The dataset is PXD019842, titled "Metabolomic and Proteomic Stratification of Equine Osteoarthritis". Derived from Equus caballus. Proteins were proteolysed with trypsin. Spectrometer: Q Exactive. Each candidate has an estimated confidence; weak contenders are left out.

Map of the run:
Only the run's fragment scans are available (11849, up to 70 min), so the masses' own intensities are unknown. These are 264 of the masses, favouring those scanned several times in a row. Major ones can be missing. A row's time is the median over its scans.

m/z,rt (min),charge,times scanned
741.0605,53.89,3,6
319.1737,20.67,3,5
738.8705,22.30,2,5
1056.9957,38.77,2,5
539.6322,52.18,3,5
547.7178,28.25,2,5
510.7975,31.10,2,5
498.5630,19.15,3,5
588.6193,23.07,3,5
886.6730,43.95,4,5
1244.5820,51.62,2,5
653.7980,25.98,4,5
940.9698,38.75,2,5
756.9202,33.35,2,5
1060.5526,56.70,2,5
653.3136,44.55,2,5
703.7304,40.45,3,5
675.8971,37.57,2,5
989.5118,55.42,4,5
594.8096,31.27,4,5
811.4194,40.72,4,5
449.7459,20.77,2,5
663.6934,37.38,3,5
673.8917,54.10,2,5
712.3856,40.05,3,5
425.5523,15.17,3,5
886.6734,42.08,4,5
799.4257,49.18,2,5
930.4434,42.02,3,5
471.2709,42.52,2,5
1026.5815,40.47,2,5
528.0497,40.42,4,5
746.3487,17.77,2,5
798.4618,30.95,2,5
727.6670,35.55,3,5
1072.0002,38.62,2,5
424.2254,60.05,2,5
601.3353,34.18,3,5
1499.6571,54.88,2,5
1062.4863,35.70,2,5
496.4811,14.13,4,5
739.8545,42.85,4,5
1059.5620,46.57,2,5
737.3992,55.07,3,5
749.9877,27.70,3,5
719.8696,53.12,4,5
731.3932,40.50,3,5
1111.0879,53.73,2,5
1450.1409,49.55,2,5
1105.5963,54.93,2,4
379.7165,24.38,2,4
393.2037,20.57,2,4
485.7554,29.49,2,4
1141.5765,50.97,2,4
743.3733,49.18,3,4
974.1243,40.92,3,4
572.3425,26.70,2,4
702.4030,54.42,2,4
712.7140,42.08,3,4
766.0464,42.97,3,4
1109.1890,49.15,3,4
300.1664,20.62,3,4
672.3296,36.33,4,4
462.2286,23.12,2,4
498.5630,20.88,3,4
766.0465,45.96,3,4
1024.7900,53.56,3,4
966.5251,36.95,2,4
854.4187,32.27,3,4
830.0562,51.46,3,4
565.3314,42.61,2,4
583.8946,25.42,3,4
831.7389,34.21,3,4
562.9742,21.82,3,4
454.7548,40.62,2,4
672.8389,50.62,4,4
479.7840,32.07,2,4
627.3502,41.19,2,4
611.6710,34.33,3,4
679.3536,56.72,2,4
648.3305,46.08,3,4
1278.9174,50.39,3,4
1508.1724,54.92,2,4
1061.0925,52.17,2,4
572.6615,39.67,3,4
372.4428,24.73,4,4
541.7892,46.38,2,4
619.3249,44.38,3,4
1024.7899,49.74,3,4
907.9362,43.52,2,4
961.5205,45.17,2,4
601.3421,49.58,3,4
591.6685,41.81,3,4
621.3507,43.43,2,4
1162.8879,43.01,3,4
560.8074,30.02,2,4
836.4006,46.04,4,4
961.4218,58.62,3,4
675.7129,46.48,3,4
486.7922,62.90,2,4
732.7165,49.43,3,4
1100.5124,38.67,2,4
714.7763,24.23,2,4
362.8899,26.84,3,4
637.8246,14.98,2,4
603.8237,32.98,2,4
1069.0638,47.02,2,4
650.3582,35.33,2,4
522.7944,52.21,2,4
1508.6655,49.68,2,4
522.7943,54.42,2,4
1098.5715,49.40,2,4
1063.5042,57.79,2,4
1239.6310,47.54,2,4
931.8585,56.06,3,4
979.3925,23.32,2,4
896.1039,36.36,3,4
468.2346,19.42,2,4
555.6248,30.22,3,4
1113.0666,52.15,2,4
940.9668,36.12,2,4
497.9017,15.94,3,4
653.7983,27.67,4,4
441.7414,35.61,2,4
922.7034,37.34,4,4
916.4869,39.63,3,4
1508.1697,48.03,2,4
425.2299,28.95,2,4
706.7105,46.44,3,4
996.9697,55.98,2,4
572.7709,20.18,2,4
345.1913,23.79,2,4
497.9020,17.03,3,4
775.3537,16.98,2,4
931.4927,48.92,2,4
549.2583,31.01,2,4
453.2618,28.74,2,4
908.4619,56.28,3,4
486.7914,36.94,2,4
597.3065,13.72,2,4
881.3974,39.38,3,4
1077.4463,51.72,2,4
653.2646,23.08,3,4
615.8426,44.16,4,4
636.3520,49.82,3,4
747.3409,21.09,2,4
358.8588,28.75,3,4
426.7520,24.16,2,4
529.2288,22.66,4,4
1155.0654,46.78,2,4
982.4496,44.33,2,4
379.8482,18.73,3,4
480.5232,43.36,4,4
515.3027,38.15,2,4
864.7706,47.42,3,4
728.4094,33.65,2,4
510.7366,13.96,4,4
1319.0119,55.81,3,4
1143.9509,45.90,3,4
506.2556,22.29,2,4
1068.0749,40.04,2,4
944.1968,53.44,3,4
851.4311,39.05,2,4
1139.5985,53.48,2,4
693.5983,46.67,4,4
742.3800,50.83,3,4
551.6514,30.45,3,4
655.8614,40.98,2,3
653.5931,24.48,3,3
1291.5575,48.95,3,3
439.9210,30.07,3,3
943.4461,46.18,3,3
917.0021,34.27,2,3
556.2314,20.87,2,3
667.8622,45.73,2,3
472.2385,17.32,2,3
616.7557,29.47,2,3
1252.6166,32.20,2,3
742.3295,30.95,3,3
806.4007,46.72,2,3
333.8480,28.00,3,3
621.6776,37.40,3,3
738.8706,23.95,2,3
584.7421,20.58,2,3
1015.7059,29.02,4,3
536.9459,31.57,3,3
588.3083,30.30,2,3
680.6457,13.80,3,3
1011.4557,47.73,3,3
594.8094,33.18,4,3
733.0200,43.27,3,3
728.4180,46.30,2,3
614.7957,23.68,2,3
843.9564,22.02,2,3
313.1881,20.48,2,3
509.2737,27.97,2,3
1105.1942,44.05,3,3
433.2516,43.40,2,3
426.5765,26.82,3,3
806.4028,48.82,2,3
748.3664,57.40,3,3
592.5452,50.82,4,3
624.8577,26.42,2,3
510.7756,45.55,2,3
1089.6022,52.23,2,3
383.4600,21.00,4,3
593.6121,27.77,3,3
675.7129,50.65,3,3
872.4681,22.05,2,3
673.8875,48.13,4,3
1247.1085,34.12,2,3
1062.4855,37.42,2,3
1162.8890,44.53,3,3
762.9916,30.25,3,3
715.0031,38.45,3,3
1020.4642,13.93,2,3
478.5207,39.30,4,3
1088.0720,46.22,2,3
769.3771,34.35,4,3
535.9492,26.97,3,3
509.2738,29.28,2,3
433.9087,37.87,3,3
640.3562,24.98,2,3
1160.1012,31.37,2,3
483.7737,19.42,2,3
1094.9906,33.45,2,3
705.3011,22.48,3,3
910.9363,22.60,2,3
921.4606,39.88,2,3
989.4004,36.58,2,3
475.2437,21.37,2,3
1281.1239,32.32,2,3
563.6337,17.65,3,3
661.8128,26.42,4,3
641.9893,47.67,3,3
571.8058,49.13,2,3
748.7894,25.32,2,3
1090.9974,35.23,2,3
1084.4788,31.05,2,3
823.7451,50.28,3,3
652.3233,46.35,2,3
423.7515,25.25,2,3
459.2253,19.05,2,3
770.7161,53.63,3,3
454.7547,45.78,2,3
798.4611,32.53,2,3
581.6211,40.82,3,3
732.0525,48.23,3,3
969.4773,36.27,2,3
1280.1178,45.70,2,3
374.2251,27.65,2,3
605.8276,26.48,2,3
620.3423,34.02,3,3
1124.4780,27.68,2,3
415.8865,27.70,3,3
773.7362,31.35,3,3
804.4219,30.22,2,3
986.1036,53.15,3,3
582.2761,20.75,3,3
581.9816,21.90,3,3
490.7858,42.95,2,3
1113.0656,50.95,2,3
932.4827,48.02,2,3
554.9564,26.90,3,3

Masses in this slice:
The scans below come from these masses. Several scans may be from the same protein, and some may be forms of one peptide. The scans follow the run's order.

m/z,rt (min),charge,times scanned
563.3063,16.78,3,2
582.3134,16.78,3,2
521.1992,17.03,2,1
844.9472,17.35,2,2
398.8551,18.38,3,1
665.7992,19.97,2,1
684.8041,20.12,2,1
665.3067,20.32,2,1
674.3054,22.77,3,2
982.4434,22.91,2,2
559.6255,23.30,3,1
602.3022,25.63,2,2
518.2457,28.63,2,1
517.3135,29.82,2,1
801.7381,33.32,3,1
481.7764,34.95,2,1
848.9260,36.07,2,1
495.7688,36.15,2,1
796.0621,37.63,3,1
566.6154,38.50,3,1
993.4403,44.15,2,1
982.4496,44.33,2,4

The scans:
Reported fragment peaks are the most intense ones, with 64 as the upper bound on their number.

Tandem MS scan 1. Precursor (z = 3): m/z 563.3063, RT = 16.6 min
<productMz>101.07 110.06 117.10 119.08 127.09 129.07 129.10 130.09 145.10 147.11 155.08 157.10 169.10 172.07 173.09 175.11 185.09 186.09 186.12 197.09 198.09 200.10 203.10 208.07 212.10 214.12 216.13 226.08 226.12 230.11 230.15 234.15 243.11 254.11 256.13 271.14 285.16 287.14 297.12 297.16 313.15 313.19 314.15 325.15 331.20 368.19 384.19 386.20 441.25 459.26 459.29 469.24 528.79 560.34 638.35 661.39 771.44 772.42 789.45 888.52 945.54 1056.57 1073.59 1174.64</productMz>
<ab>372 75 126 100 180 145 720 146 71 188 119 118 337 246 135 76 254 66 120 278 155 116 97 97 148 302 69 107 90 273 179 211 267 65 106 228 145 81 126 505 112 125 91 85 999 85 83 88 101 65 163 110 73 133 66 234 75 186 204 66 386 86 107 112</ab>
Sequence: VNGAATTQGVQTTKPSK [99%]
From: Immmunoglobulin lambda light chain variable region (IGL, A0A0A1E981)
Explained peaks:
  331.20 y3
  129.10 y1-H2O
  945.54 y9
  101.07 imm Q
  214.12 b2
  197.09 b2-NH3
  230.11 TQ internal
  243.11 NGA internal
  185.09 PS internal
  172.07 NG internal
  661.39 y6
  271.14 b3
  234.15 y2
  789.45 y7
  147.11 y1
  772.42 y7-NH3
  230.15 y4++
  459.29 y4
  212.10 TQ-H2O internal
  130.09 y1-NH3
  129.07 GA internal
  285.16 QGV internal
  173.09 AT internal
  560.34 y5
  313.19 y3-H2O
  186.12 a2
  155.08 AT-H2O internal
  157.10 y3-H2O++
  200.10 GAA internal
  1174.64 y11
  1073.59 y10
  203.10 TT internal
  314.15 NGAA internal
  386.20 TQGV internal
  1056.57 y10-NH3
  325.15 b4-NH3
  287.14 TQG internal
  175.11 TT-CO internal
  771.44 y7-H2O
  528.79 y10-NH3++
  145.10 AT-CO internal
  216.13 y2-H2O
  638.35 y12++
  186.09 QG internal
  888.52 y8
  459.26 QTTK internal
  254.11 b3-NH3

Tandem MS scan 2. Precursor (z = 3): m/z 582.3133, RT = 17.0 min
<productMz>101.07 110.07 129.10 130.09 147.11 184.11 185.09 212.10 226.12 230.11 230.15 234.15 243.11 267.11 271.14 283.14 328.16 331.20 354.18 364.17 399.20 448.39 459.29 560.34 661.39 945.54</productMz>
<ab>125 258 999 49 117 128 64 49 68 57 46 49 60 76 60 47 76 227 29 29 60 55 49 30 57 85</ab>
Relative to scan 1, the neutral mass is about 57.02 Da heavier. Recurring here: scan 1's y1, y2, y3, y4, y4++, y5, y6 and y9. Shifted by that mass: that scan's b2 to 271.14, b3 to 328.16.
Sequence: [+57.0215]-VNGAATTQGVQTTKPSK [75%]
From: Immmunoglobulin lambda light chain variable region (IGL, A0A0A1E981), if the peptide is right
Explained peaks:
  129.10 a1
  331.20 y3
  101.07 imm Q
  147.11 y1
  945.54 y9
  328.16 b3
  185.09 PS internal
  271.14 b2
  243.11 NGA internal
  399.20 b4
  661.39 y6
  230.11 TQ internal
  459.29 y4
  130.09 y1-NH3
  212.10 TQ-H2O internal
  234.15 y2
  230.15 y4++
  560.34 y5

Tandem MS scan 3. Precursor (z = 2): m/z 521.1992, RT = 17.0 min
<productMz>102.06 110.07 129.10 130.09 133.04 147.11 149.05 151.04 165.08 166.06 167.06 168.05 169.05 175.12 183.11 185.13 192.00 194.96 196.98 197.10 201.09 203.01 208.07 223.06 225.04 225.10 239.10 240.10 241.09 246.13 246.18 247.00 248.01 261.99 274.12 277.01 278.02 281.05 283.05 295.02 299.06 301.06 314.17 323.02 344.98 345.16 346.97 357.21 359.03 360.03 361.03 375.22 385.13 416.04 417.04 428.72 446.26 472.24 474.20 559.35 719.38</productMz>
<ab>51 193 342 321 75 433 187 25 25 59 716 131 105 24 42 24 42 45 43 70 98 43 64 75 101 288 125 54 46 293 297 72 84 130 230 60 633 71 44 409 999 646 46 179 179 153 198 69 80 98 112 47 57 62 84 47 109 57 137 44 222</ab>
Sequence: not identified

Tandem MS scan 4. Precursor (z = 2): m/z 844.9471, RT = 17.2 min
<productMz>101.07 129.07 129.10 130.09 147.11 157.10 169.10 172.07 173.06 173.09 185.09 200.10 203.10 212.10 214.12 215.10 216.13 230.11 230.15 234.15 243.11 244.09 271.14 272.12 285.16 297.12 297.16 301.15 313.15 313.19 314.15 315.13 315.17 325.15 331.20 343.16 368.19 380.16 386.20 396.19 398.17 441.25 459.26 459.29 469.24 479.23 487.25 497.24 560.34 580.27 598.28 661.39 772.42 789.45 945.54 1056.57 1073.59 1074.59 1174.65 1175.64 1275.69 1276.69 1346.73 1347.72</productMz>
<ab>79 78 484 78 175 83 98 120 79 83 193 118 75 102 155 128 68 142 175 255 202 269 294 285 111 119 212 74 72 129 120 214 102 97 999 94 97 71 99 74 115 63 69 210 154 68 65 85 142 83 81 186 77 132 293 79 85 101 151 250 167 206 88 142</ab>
Relative to scan 1, this peptide measures about 0.98 Da heavier. Shared peaks include scan 1's y3, y4, y5, y6, y7, y9, y10 and y11. Moved by the same mass: that scan's b2 to 215.10, b3 to 272.12.
Sequence: VN[+0.9840]GAATTQGVQTTKPSK [98%]
From: Immmunoglobulin lambda light chain variable region (IGL, A0A0A1E981)
Explained peaks:
  331.20 y3
  129.10 y1-H2O
  945.54 y9
  272.12 b3
  244.09 N[+0.9840]GA internal
  234.15 y2
  315.13 N[+0.9840]GAA internal
  459.29 y4
  185.09 PS internal
  661.39 y6
  230.15 TK internal
  147.11 y1
  1275.69 y12
  1174.65 y11
  560.34 y5
  230.11 TQ internal
  789.45 y7
  313.19 y3-H2O
  215.10 b2
  200.10 GAA internal
  285.16 QGV internal
  212.10 TQ-H2O internal
  315.17 a4
  1074.59 y10 isotope
  386.20 TQGV internal
  325.15 b4-H2O
  343.16 b4
  1346.73 y13
  497.24 b6-H2O
  1073.59 y10
  157.10 GV internal
  173.09 AT internal
  598.28 b7-H2O
  101.07 imm Q
  1056.57 y10-NH3
  173.06 N[+0.9840]G internal
  130.09 y1-NH3
  129.07 GA internal
  772.42 y7-NH3
  203.10 TT internal
  301.15 GAAT internal
  396.19 b5-H2O
  459.26 QTTK internal
  216.13 y2-H2O

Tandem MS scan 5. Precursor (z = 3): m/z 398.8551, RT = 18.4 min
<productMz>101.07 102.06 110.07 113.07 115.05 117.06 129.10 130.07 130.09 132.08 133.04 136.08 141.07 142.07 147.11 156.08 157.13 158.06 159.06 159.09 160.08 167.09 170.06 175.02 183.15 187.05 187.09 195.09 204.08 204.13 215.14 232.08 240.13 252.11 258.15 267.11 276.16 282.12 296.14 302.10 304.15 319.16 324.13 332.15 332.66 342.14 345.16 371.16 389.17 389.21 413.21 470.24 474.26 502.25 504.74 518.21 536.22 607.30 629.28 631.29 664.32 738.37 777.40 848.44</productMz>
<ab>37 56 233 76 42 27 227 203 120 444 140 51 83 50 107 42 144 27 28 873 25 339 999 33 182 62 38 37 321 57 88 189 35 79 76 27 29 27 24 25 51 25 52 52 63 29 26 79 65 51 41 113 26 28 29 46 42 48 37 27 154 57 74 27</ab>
Sequence: WC[+57.0215]AIGHH[+57.0215]EK [40%] / WC[+57.0215]AIGH[+57.0215]HEK [35%]
The doubt is over which residue is modified.
From: Serotransferrin (TF, P27425), if the peptide is right
Explained peaks (first sequence):
  159.09 imm W
  110.07 imm H
  129.10 y1-H2O
  664.32 y5
  133.04 imm C(cam)
  130.09 y1-NH3
  470.24 y3
  147.11 y1
  258.15 y2-H2O
  777.40 y6
  389.17 GHH[+57.0215] internal
  332.66 y5++
  102.06 imm E
  304.15 y4++
  389.21 y6++
  607.30 y4
  518.21 GHH[+57.0215]E internal
  276.16 y2
  504.74 y8++
  502.25 IGHH[+57.0215] internal
  848.44 y7
  345.16 C[+57.0215]AI internal

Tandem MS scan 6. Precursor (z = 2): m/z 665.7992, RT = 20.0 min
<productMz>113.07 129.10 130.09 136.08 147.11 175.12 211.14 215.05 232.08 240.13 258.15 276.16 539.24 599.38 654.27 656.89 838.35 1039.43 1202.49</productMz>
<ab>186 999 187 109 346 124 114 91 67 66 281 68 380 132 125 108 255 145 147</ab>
Sequence: KYSNPSN[+0.9840]C[+57.0215]FGR [99%]
From: Alpha-2-macroglobulin (A2M, F6RI47)
Explained peaks:
  539.24 y4
  838.35 y7
  1202.49 y10
  1039.43 y9
  654.27 y5
  175.12 y1
  136.08 imm Y

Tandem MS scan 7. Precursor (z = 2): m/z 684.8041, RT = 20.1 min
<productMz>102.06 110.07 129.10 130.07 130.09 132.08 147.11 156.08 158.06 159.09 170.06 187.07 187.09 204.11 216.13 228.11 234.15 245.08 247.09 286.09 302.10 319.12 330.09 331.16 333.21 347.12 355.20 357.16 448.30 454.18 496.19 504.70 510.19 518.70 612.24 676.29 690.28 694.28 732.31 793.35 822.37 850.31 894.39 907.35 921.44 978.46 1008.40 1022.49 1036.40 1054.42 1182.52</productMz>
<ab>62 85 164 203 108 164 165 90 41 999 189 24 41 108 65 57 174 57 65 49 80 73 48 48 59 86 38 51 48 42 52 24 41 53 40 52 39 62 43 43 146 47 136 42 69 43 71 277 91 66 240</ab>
Sequence: unassigned

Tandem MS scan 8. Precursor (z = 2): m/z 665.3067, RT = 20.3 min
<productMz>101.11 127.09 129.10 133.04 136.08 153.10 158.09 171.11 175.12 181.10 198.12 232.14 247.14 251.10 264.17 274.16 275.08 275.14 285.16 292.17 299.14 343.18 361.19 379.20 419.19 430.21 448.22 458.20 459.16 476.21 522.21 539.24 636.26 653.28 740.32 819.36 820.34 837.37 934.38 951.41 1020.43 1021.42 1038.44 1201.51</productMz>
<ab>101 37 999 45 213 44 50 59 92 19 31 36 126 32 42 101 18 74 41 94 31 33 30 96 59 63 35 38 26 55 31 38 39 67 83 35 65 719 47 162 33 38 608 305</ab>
Against scan 6, this peptide measures about 0.99 Da lighter. Shared peaks include scan 6's y1 and y4. Shifted by that mass: scan 6's y5 to 653.28, y7 to 837.37, y9 to 1038.44, y10 to 1201.51.
Sequence: KYSNPSNC[+57.0215]FGR [99%]
From: Alpha-2-macroglobulin (A2M, F6RI47)
Explained peaks:
  837.37 y7
  1038.44 y9
  1201.51 y10
  136.08 imm Y
  101.11 a1
  274.16 b2-H2O
  379.20 b3
  292.17 b2
  175.12 y1
  740.32 y6
  275.14 b2-NH3
  653.28 y5
  820.34 y7-NH3
  419.19 y7++
  476.21 y8++
  158.09 y1-NH3
  133.04 imm C(cam)
  264.17 a2
  636.26 y5-NH3
  1021.42 y9-NH3
  539.24 y4
  232.14 y2
  819.36 y7-H2O
  1020.43 y9-H2O
  251.10 YS internal
  299.14 SNP internal
  522.21 y4-NH3
  361.19 b3-H2O
  459.16 PSNC[+57.0215] internal
  275.08 NC[+57.0215] internal

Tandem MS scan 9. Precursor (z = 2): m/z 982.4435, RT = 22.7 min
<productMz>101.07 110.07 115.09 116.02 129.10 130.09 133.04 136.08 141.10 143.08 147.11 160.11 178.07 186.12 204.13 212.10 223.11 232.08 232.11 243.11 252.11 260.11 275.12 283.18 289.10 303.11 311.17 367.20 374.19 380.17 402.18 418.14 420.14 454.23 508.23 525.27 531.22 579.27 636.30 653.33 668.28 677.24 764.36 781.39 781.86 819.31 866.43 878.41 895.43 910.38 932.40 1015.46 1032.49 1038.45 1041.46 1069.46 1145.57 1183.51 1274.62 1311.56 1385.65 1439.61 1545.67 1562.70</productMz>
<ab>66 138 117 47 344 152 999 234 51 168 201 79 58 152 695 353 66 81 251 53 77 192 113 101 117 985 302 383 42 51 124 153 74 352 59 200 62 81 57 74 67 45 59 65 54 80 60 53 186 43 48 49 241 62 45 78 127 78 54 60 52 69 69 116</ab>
Sequence: AAC[+57.0215]VC[+57.0215]QELHNQQASYGK [99%]
From: Serotransferrin (TF, P27425)
Explained peaks:
  133.04 imm C(cam)
  303.11 b3
  204.13 y2
  367.20 y3
  454.23 y4
  129.10 y1-H2O
  232.11 C[+57.0215]V-CO internal
  1032.49 y9
  136.08 imm Y
  147.11 y1
  525.27 y5
  260.11 C[+57.0215]V internal
  895.43 y8
  143.08 b2
  418.14 C[+57.0215]QE internal
  186.12 y2-H2O
  130.09 y1-NH3
  110.07 imm H
  1145.57 y10
  402.18 b4
  289.10 C[+57.0215]Q internal
  115.09 a2
  1562.70 y13
  275.12 a3
  232.08 AC[+57.0215] internal
  819.31 b7
  1069.46 b9
  1183.51 b10
  252.11 HN internal
  420.14 C[+57.0215]VC[+57.0215] internal
  653.33 y6
  1439.61 b12
  1545.67 y13-NH3
  101.07 imm Q
  781.39 y7
  531.22 C[+57.0215]QEL internal
  1311.56 b11
  508.23 HNQQ internal
  764.36 y7-NH3
  636.30 y6-NH3
  1274.62 y11
  781.86 y13++
  243.11 NQ internal
  878.41 y8-NH3
  1385.65 y12-NH3
  380.17 HNQ internal
  1015.46 y9-NH3
  932.40 b8
  1041.46 a9
  374.19 a4

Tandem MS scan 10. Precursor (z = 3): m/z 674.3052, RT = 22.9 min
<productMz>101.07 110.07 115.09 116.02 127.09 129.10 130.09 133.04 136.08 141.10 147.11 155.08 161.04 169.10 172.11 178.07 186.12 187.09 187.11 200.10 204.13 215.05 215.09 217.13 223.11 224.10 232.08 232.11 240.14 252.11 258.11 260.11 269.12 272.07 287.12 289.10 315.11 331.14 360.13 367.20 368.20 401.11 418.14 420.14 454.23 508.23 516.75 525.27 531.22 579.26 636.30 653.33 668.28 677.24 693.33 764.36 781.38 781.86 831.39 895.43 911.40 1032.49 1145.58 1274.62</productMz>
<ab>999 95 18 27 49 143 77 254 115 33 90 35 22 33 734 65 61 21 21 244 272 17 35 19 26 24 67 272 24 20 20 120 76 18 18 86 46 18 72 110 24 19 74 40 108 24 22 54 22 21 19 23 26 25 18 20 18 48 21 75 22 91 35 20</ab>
Against scan 9, the neutral mass is about 57.02 Da heavier. Shared peaks include scan 9's y5, y6, y7, y8, y9, y10, y11 and y13++. Shifted by that mass: scan 9's b2 to 200.10, b3 to 360.13.
Sequence: [+57.0215]-AAC[+57.0215]VC[+57.0215]QELHNQQASYGK [70%]
From: Serotransferrin (TF, P27425), if the peptide is right
Explained peaks:
  101.07 a1
  172.11 a2
  204.13 y2
  232.11 C[+57.0215]V-CO internal
  133.04 imm C(cam)
  200.10 b2
  129.10 y1-H2O
  260.11 C[+57.0215]V internal
  136.08 imm Y
  367.20 y3
  454.23 y4
  110.07 imm H
  1032.49 y9
  147.11 y1
  289.10 C[+57.0215]Q internal
  130.09 y1-NH3
  895.43 y8
  418.14 C[+57.0215]QE internal
  360.13 b3
  232.08 AC[+57.0215] internal
  186.12 y2-H2O
  525.27 y5
  781.86 y13++
  420.14 C[+57.0215]VC[+57.0215] internal
  1145.58 y10
  508.23 HNQQ internal
  653.33 y6
  911.40 y15++
  516.75 y9++
  531.22 C[+57.0215]QEL internal
  187.11 y2-NH3
  831.39 y14++
  258.11 QE internal
  764.36 y7-NH3
  1274.62 y11
  252.11 HN internal
  636.30 y6-NH3
  331.14 AC[+57.0215]V internal
  693.33 y12-NH3++
  781.38 y7

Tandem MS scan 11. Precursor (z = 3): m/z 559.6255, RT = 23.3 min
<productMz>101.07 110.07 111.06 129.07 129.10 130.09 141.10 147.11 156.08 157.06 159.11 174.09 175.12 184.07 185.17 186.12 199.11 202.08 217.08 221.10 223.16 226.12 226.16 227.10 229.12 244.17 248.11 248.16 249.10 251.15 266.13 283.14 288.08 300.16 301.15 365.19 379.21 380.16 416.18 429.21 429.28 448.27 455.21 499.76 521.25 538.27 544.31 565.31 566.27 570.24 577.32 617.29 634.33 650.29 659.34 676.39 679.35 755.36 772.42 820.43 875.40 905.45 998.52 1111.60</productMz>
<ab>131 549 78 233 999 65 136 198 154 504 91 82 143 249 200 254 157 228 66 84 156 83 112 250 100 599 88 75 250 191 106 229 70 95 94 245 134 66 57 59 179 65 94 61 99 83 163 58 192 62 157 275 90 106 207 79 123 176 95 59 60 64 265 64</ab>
Sequence: [+57.0215]-GSVQHLPELDDGKPK [70%]
From: Fetuin B (FETUB, F6RRV1), if the peptide is right
Explained peaks:
  129.10 y1-H2O
  244.17 y2
  110.07 imm H
  998.52 y9
  184.07 b2-H2O
  365.19 VQH internal
  283.14 b3-H2O
  202.08 b2
  659.34 y6
  147.11 y1
  566.27 b5
  429.28 y4
  544.31 y5
  379.21 QHL internal
  101.07 imm Q
  679.35 b6
  226.16 y2-H2O
  772.42 y7
  455.21 PELD internal
  301.15 b3
  538.27 a5
  174.09 a2
  288.08 DDG internal
  130.09 y1-NH3
  905.45 b8
  1111.60 y10
  570.24 PELDD internal
  499.76 y9++
  429.21 b4
  416.18 DDGK internal

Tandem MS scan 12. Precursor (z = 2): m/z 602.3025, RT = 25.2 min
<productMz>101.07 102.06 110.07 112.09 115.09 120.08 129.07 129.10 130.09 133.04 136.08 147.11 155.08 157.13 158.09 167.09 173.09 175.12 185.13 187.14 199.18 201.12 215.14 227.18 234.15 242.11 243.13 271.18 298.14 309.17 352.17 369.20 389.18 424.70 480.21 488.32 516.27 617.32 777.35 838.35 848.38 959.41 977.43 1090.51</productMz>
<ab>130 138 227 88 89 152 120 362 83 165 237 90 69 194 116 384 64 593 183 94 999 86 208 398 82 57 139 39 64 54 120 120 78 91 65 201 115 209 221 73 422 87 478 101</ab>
Sequence: LLEAC[+57.0215]TFH[+57.0215]R [90%]
From: Serotransferrin (TF, P27425)
Explained peaks:
  199.18 a2
  175.12 y1
  977.43 y7
  848.38 y6
  227.18 b2
  110.07 imm H
  777.35 y5
  617.32 y4
  215.14 LE-CO internal
  133.04 imm C(cam)
  120.08 imm F
  243.13 LE internal
  102.06 imm E
  369.20 y2
  352.17 y2-NH3
  158.09 y1-NH3
  516.27 y3
  1090.51 y8
  424.70 y6++
  112.09 imm R-NH3
  959.41 y7-H2O
  389.18 y5++
  480.21 y7-H2O++

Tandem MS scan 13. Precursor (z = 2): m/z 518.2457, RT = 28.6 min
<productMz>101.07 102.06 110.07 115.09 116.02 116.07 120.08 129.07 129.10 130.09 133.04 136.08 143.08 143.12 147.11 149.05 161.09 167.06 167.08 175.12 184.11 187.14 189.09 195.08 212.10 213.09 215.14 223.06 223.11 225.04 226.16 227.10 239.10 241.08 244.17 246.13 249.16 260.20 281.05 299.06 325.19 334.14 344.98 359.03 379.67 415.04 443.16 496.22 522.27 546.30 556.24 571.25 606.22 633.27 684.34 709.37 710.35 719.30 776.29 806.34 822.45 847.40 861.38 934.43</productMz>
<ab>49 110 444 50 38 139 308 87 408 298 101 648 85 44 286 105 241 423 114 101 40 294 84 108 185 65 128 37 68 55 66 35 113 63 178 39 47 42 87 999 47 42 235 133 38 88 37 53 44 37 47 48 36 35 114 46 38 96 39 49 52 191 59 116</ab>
Sequence: TSYLEC[+57.0215]IK and a sodium ion in place of a proton (+21.982 Da), position not fixed by the fragments [90%]
From: Serotransferrin (TF, P27425)
Explained peaks:
  136.08 imm Y
  129.10 y1-H2O
  130.09 y1-NH3
  147.11 y1
  161.09 a2
  847.40 y6
  934.43 y7
  684.34 y5
  133.04 imm C(cam)
  189.09 b2
  571.25 y4
  334.14 b3-H2O
  260.20 y2
  776.29 b6

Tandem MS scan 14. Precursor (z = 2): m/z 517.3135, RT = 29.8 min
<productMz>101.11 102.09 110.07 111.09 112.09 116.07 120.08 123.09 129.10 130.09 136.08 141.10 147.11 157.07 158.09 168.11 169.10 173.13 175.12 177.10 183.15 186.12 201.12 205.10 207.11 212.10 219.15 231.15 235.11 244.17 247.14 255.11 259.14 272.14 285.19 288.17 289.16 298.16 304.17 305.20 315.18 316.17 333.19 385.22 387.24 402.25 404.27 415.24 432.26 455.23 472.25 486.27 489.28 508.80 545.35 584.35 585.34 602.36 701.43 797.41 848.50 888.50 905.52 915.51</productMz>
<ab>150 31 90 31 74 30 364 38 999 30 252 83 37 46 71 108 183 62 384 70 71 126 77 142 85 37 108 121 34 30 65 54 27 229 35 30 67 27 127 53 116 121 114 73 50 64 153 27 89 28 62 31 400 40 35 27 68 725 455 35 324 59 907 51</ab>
Sequence: KGFVLSLNR [99%]
From: Fetuin B (FETUB, F6RRV1)
Explained peaks:
  905.52 y8
  602.36 y5
  701.43 y6
  489.28 y4
  175.12 y1
  120.08 imm F
  848.50 y7
  272.14 y2-NH3
  169.10 b2-NH3
  404.27 a4
  101.11 a1
  205.10 GF internal
  304.17 GFV internal
  186.12 b2
  316.17 b3-NH3
  315.18 b3-H2O
  333.19 b3
  219.15 FV-CO internal
  168.11 b2-H2O
  432.26 b4
  201.12 LS internal
  112.09 imm R-NH3
  385.22 y3-NH3
  158.09 y1-NH3
  177.10 GF-CO internal
  585.34 y5-NH3
  289.16 y2
  247.14 FV internal
  402.25 y3
  173.13 LS-CO internal
  472.25 y4-NH3
  888.50 y8-NH3
  305.20 a3
  508.80 parent-NH3++
  545.35 b5
  584.35 y5-H2O
  415.24 b4-NH3

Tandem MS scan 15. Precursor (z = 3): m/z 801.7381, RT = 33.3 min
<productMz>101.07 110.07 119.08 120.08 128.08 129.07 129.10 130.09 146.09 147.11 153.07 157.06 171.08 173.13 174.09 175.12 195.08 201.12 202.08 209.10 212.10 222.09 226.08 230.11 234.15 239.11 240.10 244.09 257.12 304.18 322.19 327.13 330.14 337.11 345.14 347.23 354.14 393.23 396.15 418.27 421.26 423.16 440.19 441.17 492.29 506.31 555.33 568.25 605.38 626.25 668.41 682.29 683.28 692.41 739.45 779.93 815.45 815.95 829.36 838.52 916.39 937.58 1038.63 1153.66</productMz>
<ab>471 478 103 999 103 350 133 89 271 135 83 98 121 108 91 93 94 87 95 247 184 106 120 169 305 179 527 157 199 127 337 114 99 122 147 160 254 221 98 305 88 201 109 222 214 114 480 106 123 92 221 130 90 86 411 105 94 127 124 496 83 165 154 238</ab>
Sequence: QQNSQGGFSSTQDTVVALHALSK [99%]
From: Alpha-2-macroglobulin (A2M, F6RI47)
Explained peaks:
  120.08 imm F
  240.10 b2-NH3
  838.52 y8
  555.33 y5
  110.07 imm H
  101.07 a1
  739.45 y7
  322.19 ALH internal
  418.27 y4
  234.15 y2
  354.14 b3-NH3
  209.10 HA internal
  1153.66 y11
  441.17 b4-NH3
  668.41 y6
  393.23 ALHA internal
  257.12 b2
  212.10 TQ-H2O internal
  239.11 b2-H2O
  230.11 TQ internal
  937.58 y9
  347.23 y3
  244.09 QD internal
  1038.63 y10
  345.14 TQD internal
  147.11 y1
  129.10 y1-H2O
  682.29 b7-H2O
  829.36 b8-H2O
  327.13 TQD-H2O internal
  440.19 b4-H2O
  568.25 b5-H2O
  330.14 QNS internal
  202.08 NS internal
  626.25 b6-NH3
  174.09 NS-CO internal
  683.28 b7-NH3
  130.09 y1-NH3
  421.26 VALH internal
  201.12 y4-NH3++
  916.39 b9-H2O

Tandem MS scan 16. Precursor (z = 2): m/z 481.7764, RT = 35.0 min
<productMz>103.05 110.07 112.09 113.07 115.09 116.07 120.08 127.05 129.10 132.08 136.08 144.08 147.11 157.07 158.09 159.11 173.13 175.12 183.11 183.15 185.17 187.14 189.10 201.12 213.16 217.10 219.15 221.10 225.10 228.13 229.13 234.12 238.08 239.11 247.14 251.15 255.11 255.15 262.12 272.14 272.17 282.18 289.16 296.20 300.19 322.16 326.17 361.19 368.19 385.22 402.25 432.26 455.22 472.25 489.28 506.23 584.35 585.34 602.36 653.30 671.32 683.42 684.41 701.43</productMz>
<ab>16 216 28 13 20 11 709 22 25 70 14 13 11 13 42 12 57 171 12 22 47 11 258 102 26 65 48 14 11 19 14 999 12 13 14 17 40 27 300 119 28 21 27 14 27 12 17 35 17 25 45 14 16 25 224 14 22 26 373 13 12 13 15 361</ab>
Relative to scan 14, this peptide measures about 71.07 Da lighter. Shared peaks include scan 14's y1, y2, y3, y4, y5 and y6. Shifted by that mass: that scan's b3 to 262.12 (b2 here), b4 to 361.19 (b3 here).
Sequence: [+57.0215]-GFVLSLNR [70%]
From: Fetuin B (FETUB, F6RRV1), if the peptide is right
Explained peaks:
  234.12 a2
  120.08 imm F
  602.36 y5
  701.43 y6
  262.12 b2
  489.28 y4
  175.12 y1
  272.14 y2-NH3
  201.12 LS internal
  173.13 LS-CO internal
  219.15 FV-CO internal
  185.17 VL-CO internal
  402.25 y3
  158.09 y1-NH3
  361.19 b3
  112.09 imm R-NH3
  289.16 y2
  300.19 VLS internal
  213.16 VL internal
  585.34 y5-NH3
  385.22 y3-NH3
  472.25 y4-NH3
  584.35 y5-H2O
  282.18 VLS-H2O internal
  228.13 LN internal
  684.41 y6-NH3
  247.14 FV internal
  683.42 y6-H2O
  183.11 LS-H2O internal

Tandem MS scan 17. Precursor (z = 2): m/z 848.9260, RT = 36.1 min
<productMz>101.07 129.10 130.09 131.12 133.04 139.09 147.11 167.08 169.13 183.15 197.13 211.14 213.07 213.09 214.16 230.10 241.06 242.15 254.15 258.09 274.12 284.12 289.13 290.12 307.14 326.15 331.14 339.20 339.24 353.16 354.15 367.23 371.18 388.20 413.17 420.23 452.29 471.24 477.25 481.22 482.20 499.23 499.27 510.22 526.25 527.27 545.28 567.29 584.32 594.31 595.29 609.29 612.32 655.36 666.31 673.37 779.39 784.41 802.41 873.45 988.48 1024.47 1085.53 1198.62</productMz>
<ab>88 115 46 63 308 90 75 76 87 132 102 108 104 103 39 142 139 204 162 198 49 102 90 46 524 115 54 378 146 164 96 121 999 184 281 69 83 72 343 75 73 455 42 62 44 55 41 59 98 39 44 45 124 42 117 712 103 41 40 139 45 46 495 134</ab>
Sequence: C[+57.0215]PLQLPDAEPVGIC[+57.0215]K [99%]
From: Fetuin B (FETUB, F6RRV1)
Explained peaks:
  371.18 b3
  673.37 y6
  307.14 y2
  1085.53 y10
  499.23 b4
  339.20 PLQ internal
  477.25 y4
  133.04 a1
  413.17 PDAE internal
  242.15 LQ internal
  258.09 b2
  353.16 b3-H2O
  254.15 PVG internal
  230.10 a2
  873.45 y8
  1198.62 y11
  183.15 PL-CO internal
  612.32 b5
  367.23 PVGI internal
  129.10 y1-H2O
  211.14 PL internal
  213.09 PD internal
  197.13 PV internal
  284.12 PDA internal
  584.32 a5
  289.13 y2-H2O
  101.07 imm Q
  169.13 PV-CO internal
  452.29 PLQL internal
  147.11 y1
  481.22 b4-H2O
  482.20 b4-NH3
  471.24 a4
  420.23 y3
  510.22 PDAEP internal
  527.27 PVGIC[+57.0215] internal
  331.14 GIC[+57.0215] internal
  274.12 IC[+57.0215] internal
  130.09 y1-NH3
  1024.47 b9
  290.12 y2-NH3
  609.29 PDAEPV internal
  988.48 y9
  595.29 b5-NH3
  784.41 y7-H2O
  802.41 y7
  594.31 b5-H2O
  214.16 LQ-CO internal

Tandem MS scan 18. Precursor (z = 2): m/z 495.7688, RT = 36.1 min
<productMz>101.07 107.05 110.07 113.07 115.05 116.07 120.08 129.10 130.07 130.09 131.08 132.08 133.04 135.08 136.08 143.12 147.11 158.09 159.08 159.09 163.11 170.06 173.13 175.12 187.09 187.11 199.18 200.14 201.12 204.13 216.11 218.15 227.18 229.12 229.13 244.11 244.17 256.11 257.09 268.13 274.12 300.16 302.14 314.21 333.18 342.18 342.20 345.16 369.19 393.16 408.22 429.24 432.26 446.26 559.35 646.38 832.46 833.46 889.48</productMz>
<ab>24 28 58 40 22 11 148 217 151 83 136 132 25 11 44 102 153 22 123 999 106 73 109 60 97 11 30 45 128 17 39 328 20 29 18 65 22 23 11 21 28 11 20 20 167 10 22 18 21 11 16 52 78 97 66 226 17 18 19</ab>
Sequence: TGWSLLDAK [99%]
From: CD5 molecule like (CD5L, A0A9L0TP99)
Explained peaks:
  159.09 imm W
  218.15 y2
  646.38 y6
  129.10 y1-H2O
  333.18 y3
  147.11 y1
  131.08 a2
  201.12 y2-NH3
  159.08 b2
  446.26 y4
  130.09 y1-NH3
  559.35 y5
  244.11 GW internal
  429.24 y4-NH3
  200.14 y2-H2O
  216.11 GW-CO internal
  199.18 LL-CO internal
  229.12 LD internal
  274.12 WS internal
  256.11 WS-H2O internal
  342.20 LLD internal
  227.18 LL internal
  314.21 SLL internal
  889.48 y8
  833.46 y7 isotope
  345.16 b3
  832.46 y7
  408.22 y7-NH3++
  300.16 LDA internal

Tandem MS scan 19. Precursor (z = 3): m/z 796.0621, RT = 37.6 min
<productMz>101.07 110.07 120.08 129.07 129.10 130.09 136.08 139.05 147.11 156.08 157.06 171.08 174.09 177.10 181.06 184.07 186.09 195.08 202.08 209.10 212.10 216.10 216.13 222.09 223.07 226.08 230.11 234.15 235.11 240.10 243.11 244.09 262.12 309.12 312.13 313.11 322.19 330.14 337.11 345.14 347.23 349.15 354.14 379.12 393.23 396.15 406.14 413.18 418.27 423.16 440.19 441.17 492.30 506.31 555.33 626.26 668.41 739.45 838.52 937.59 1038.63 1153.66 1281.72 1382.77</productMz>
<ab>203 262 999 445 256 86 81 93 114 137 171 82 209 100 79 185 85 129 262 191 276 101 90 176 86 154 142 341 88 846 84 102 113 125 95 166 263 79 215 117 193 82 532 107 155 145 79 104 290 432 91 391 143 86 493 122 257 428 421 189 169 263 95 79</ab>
Compared with scan 15, the neutral mass is about 17.03 Da lighter. Shared peaks include that scan's y4, y5, y6, y7, y8, y9, y10 and y11. Shifted by that mass: scan 15's b2 to 240.10.
Sequence: [-17.0265]-QQNSQGGFSSTQDTVVALHALSK [99%]
From: Alpha-2-macroglobulin (A2M, F6RI47)
Explained peaks:
  120.08 imm F
  240.10 b2
  354.14 b3
  555.33 y5
  423.16 b4-H2O
  739.45 y7
  838.52 y8
  441.17 b4
  234.15 y2
  418.27 y4
  212.10 a2
  322.19 ALH internal
  1153.66 y11
  110.07 imm H
  202.08 NS internal
  668.41 y6
  129.10 y1-H2O
  337.11 b3-NH3
  174.09 NS-CO internal
  101.07 imm Q
  347.23 y3
  209.10 HA internal
  937.59 y9
  184.07 NS-H2O internal
  222.09 b2-H2O
  1038.63 y10
  393.23 ALHA internal
  230.11 TQ internal
  626.26 b6
  345.14 TQD internal
  147.11 y1
  262.12 GGF internal
  413.18 a4
  244.09 QD internal
  216.10 SQ internal
  1281.72 y12
  312.13 QNS-H2O internal
  216.13 y2-H2O
  235.11 FS internal
  130.09 y1-NH3
  223.07 b2-NH3
  186.09 QG internal
  243.11 QN internal
  349.15 GGFS internal
  330.14 QNS internal
  1382.77 y13

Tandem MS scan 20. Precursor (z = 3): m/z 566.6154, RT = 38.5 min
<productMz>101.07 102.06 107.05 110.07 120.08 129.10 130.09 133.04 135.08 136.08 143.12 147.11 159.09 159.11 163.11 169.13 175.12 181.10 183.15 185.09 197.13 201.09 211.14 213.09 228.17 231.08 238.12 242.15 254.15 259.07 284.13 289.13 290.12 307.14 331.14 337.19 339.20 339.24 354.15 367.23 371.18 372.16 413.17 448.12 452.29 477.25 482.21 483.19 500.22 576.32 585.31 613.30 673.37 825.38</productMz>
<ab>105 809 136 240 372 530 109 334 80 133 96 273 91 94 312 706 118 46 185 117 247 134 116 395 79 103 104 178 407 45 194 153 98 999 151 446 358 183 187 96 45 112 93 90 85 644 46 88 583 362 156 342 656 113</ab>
Against scan 17, this peptide measures about 0.99 Da heavier. The peaks in common include that scan's b3, y1, y2, y4 and y6. Moved by the same mass: that scan's b4 to 500.22, b5 to 613.30.
Sequence: C[+57.0215]PLQ[+0.9840]LPDAEPVGIC[+57.0215]K [80%]
From: Fetuin B (FETUB, F6RRV1), if the peptide is right
Explained peaks:
  307.14 y2
  102.06 imm E
  673.37 y6
  477.25 y4
  500.22 b4
  129.10 y1-H2O
  337.19 y6++
  254.15 PVG internal
  576.32 y5
  613.30 b5
  133.04 a1
  147.11 y1
  284.13 PDA internal
  585.31 a5
  289.13 y2-H2O
  331.14 GIC[+57.0215] internal
  825.38 b7
  130.09 y1-NH3
  290.12 y2-NH3
  367.23 PVGI internal
  413.17 PDAE internal
  483.19 b4-NH3
  482.21 b4-H2O
  371.18 b3

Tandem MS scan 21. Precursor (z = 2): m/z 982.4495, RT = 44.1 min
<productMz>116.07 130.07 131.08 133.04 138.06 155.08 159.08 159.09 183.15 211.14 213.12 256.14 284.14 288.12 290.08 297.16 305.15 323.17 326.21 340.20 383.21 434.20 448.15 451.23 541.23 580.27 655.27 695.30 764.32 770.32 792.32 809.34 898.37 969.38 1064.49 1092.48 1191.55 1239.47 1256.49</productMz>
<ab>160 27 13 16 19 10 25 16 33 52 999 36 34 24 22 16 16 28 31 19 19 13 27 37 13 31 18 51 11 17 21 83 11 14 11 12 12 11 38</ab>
Sequence: SAEC[+57.0215]PGPAQEDNPWVLPP [99%]
From: Fetuin B (FETUB, F6RRV1)
Explained peaks:
  213.12 y2
  116.07 y1
  211.14 LP internal
  1256.49 b12
  451.23 PGPAQ internal
  256.14 PW-CO internal
  284.14 PW internal
  183.15 LP-CO internal
  326.21 y3
  580.27 PGPAQE internal
  323.17 PGPA internal
  448.15 b4
  159.08 b2
  288.12 b3
  290.08 EC[+57.0215] internal
  383.21 PWV internal
  655.27 PAQEDN internal
  770.32 b8
  297.16 PAQ internal
  159.09 imm W
  133.04 imm C(cam)
  131.08 a2
  541.23 PAQED internal
  898.37 b9
  1239.47 b12-NH3
  155.08 PG internal

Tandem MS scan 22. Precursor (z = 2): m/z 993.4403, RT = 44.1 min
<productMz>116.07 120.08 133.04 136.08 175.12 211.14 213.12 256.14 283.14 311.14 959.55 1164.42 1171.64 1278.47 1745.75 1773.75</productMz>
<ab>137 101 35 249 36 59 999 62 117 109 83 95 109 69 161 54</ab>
Sequence: SAEC[+57.0215]PGPAQEDNPWVLPP and a sodium ion in place of a proton (+21.982 Da), position not fixed by the fragments [40%]
From: Fetuin B (FETUB, F6RRV1), if the peptide is right
Explained peaks:
  213.12 y2
  1745.75 a16
  116.07 y1
  1164.42 b11
  1278.47 b12
  211.14 LP internal
  1773.75 b16
  133.04 imm C(cam)

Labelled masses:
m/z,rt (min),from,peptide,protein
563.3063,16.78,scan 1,VNGAATTQGVQTTKPSK,IGL
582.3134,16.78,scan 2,[+57.0215]-VNGAATTQGVQTTKPSK (uncertain),"IGL, if the peptide is right"
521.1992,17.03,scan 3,unassigned,-
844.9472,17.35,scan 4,VN[+0.9840]GAATTQGVQTTKPSK,IGL
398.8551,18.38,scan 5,WC[+57.0215]AIGHH[+57.0215]EK (only a guess),"TF, if the peptide is right"
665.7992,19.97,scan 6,KYSNPSN[+0.9840]C[+57.0215]FGR,A2M
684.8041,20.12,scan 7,unassigned,-
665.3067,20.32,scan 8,KYSNPSNC[+57.0215]FGR,A2M
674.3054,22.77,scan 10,[+57.0215]-AAC[+57.0215]VC[+57.0215]QELHNQQASYGK (uncertain),"TF, if the peptide is right"
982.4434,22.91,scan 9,AAC[+57.0215]VC[+57.0215]QELHNQQASYGK,TF
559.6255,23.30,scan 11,[+57.0215]-GSVQHLPELDDGKPK (uncertain),"FETUB, if the peptide is right"
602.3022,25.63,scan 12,LLEAC[+57.0215]TFH[+57.0215]R,TF
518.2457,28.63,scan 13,TSYLEC[+57.0215]IK with a sodium ion in place of a proton (+21.982 Da); the site is not settled,TF
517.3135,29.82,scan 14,KGFVLSLNR,FETUB
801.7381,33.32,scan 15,QQNSQGGFSSTQDTVVALHALSK,A2M
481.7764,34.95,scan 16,[+57.0215]-GFVLSLNR (uncertain),"FETUB, if the peptide is right"
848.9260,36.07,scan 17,C[+57.0215]PLQLPDAEPVGIC[+57.0215]K,FETUB
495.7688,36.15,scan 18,TGWSLLDAK,CD5L
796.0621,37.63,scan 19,[-17.0265]-QQNSQGGFSSTQDTVVALHALSK,A2M
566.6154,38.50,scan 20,C[+57.0215]PLQ[+0.9840]LPDAEPVGIC[+57.0215]K (uncertain),"FETUB, if the peptide is right"
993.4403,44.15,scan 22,SAEC[+57.0215]PGPAQEDNPWVLPP with a sodium ion in place of a proton (+21.982 Da); the site is not settled (only a guess),"FETUB, if the peptide is right"
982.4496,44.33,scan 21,SAEC[+57.0215]PGPAQEDNPWVLPP,FETUB

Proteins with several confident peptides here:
- Scans 6, 8, 15 and 19: 2 peptides of Alpha-2-macroglobulin (A2M, F6RI47). These scans cover residues 271-281 and 1244-1266 of its 1476 residues.
- Scans 9, 12 and 13: 3 peptides of Serotransferrin (TF, P27425). These scans cover residues 59-66, 621-637 and 697-705 of its 706 residues. Scans 5 and 10 may belong here too.
- Scans 14, 17 and 21: 3 peptides of Fetuin B (FETUB, F6RRV1). These scans cover residues 63-71, 230-244 and 354-371 of its 371 residues. Scans 11, 16, 20 and 22 may belong here too.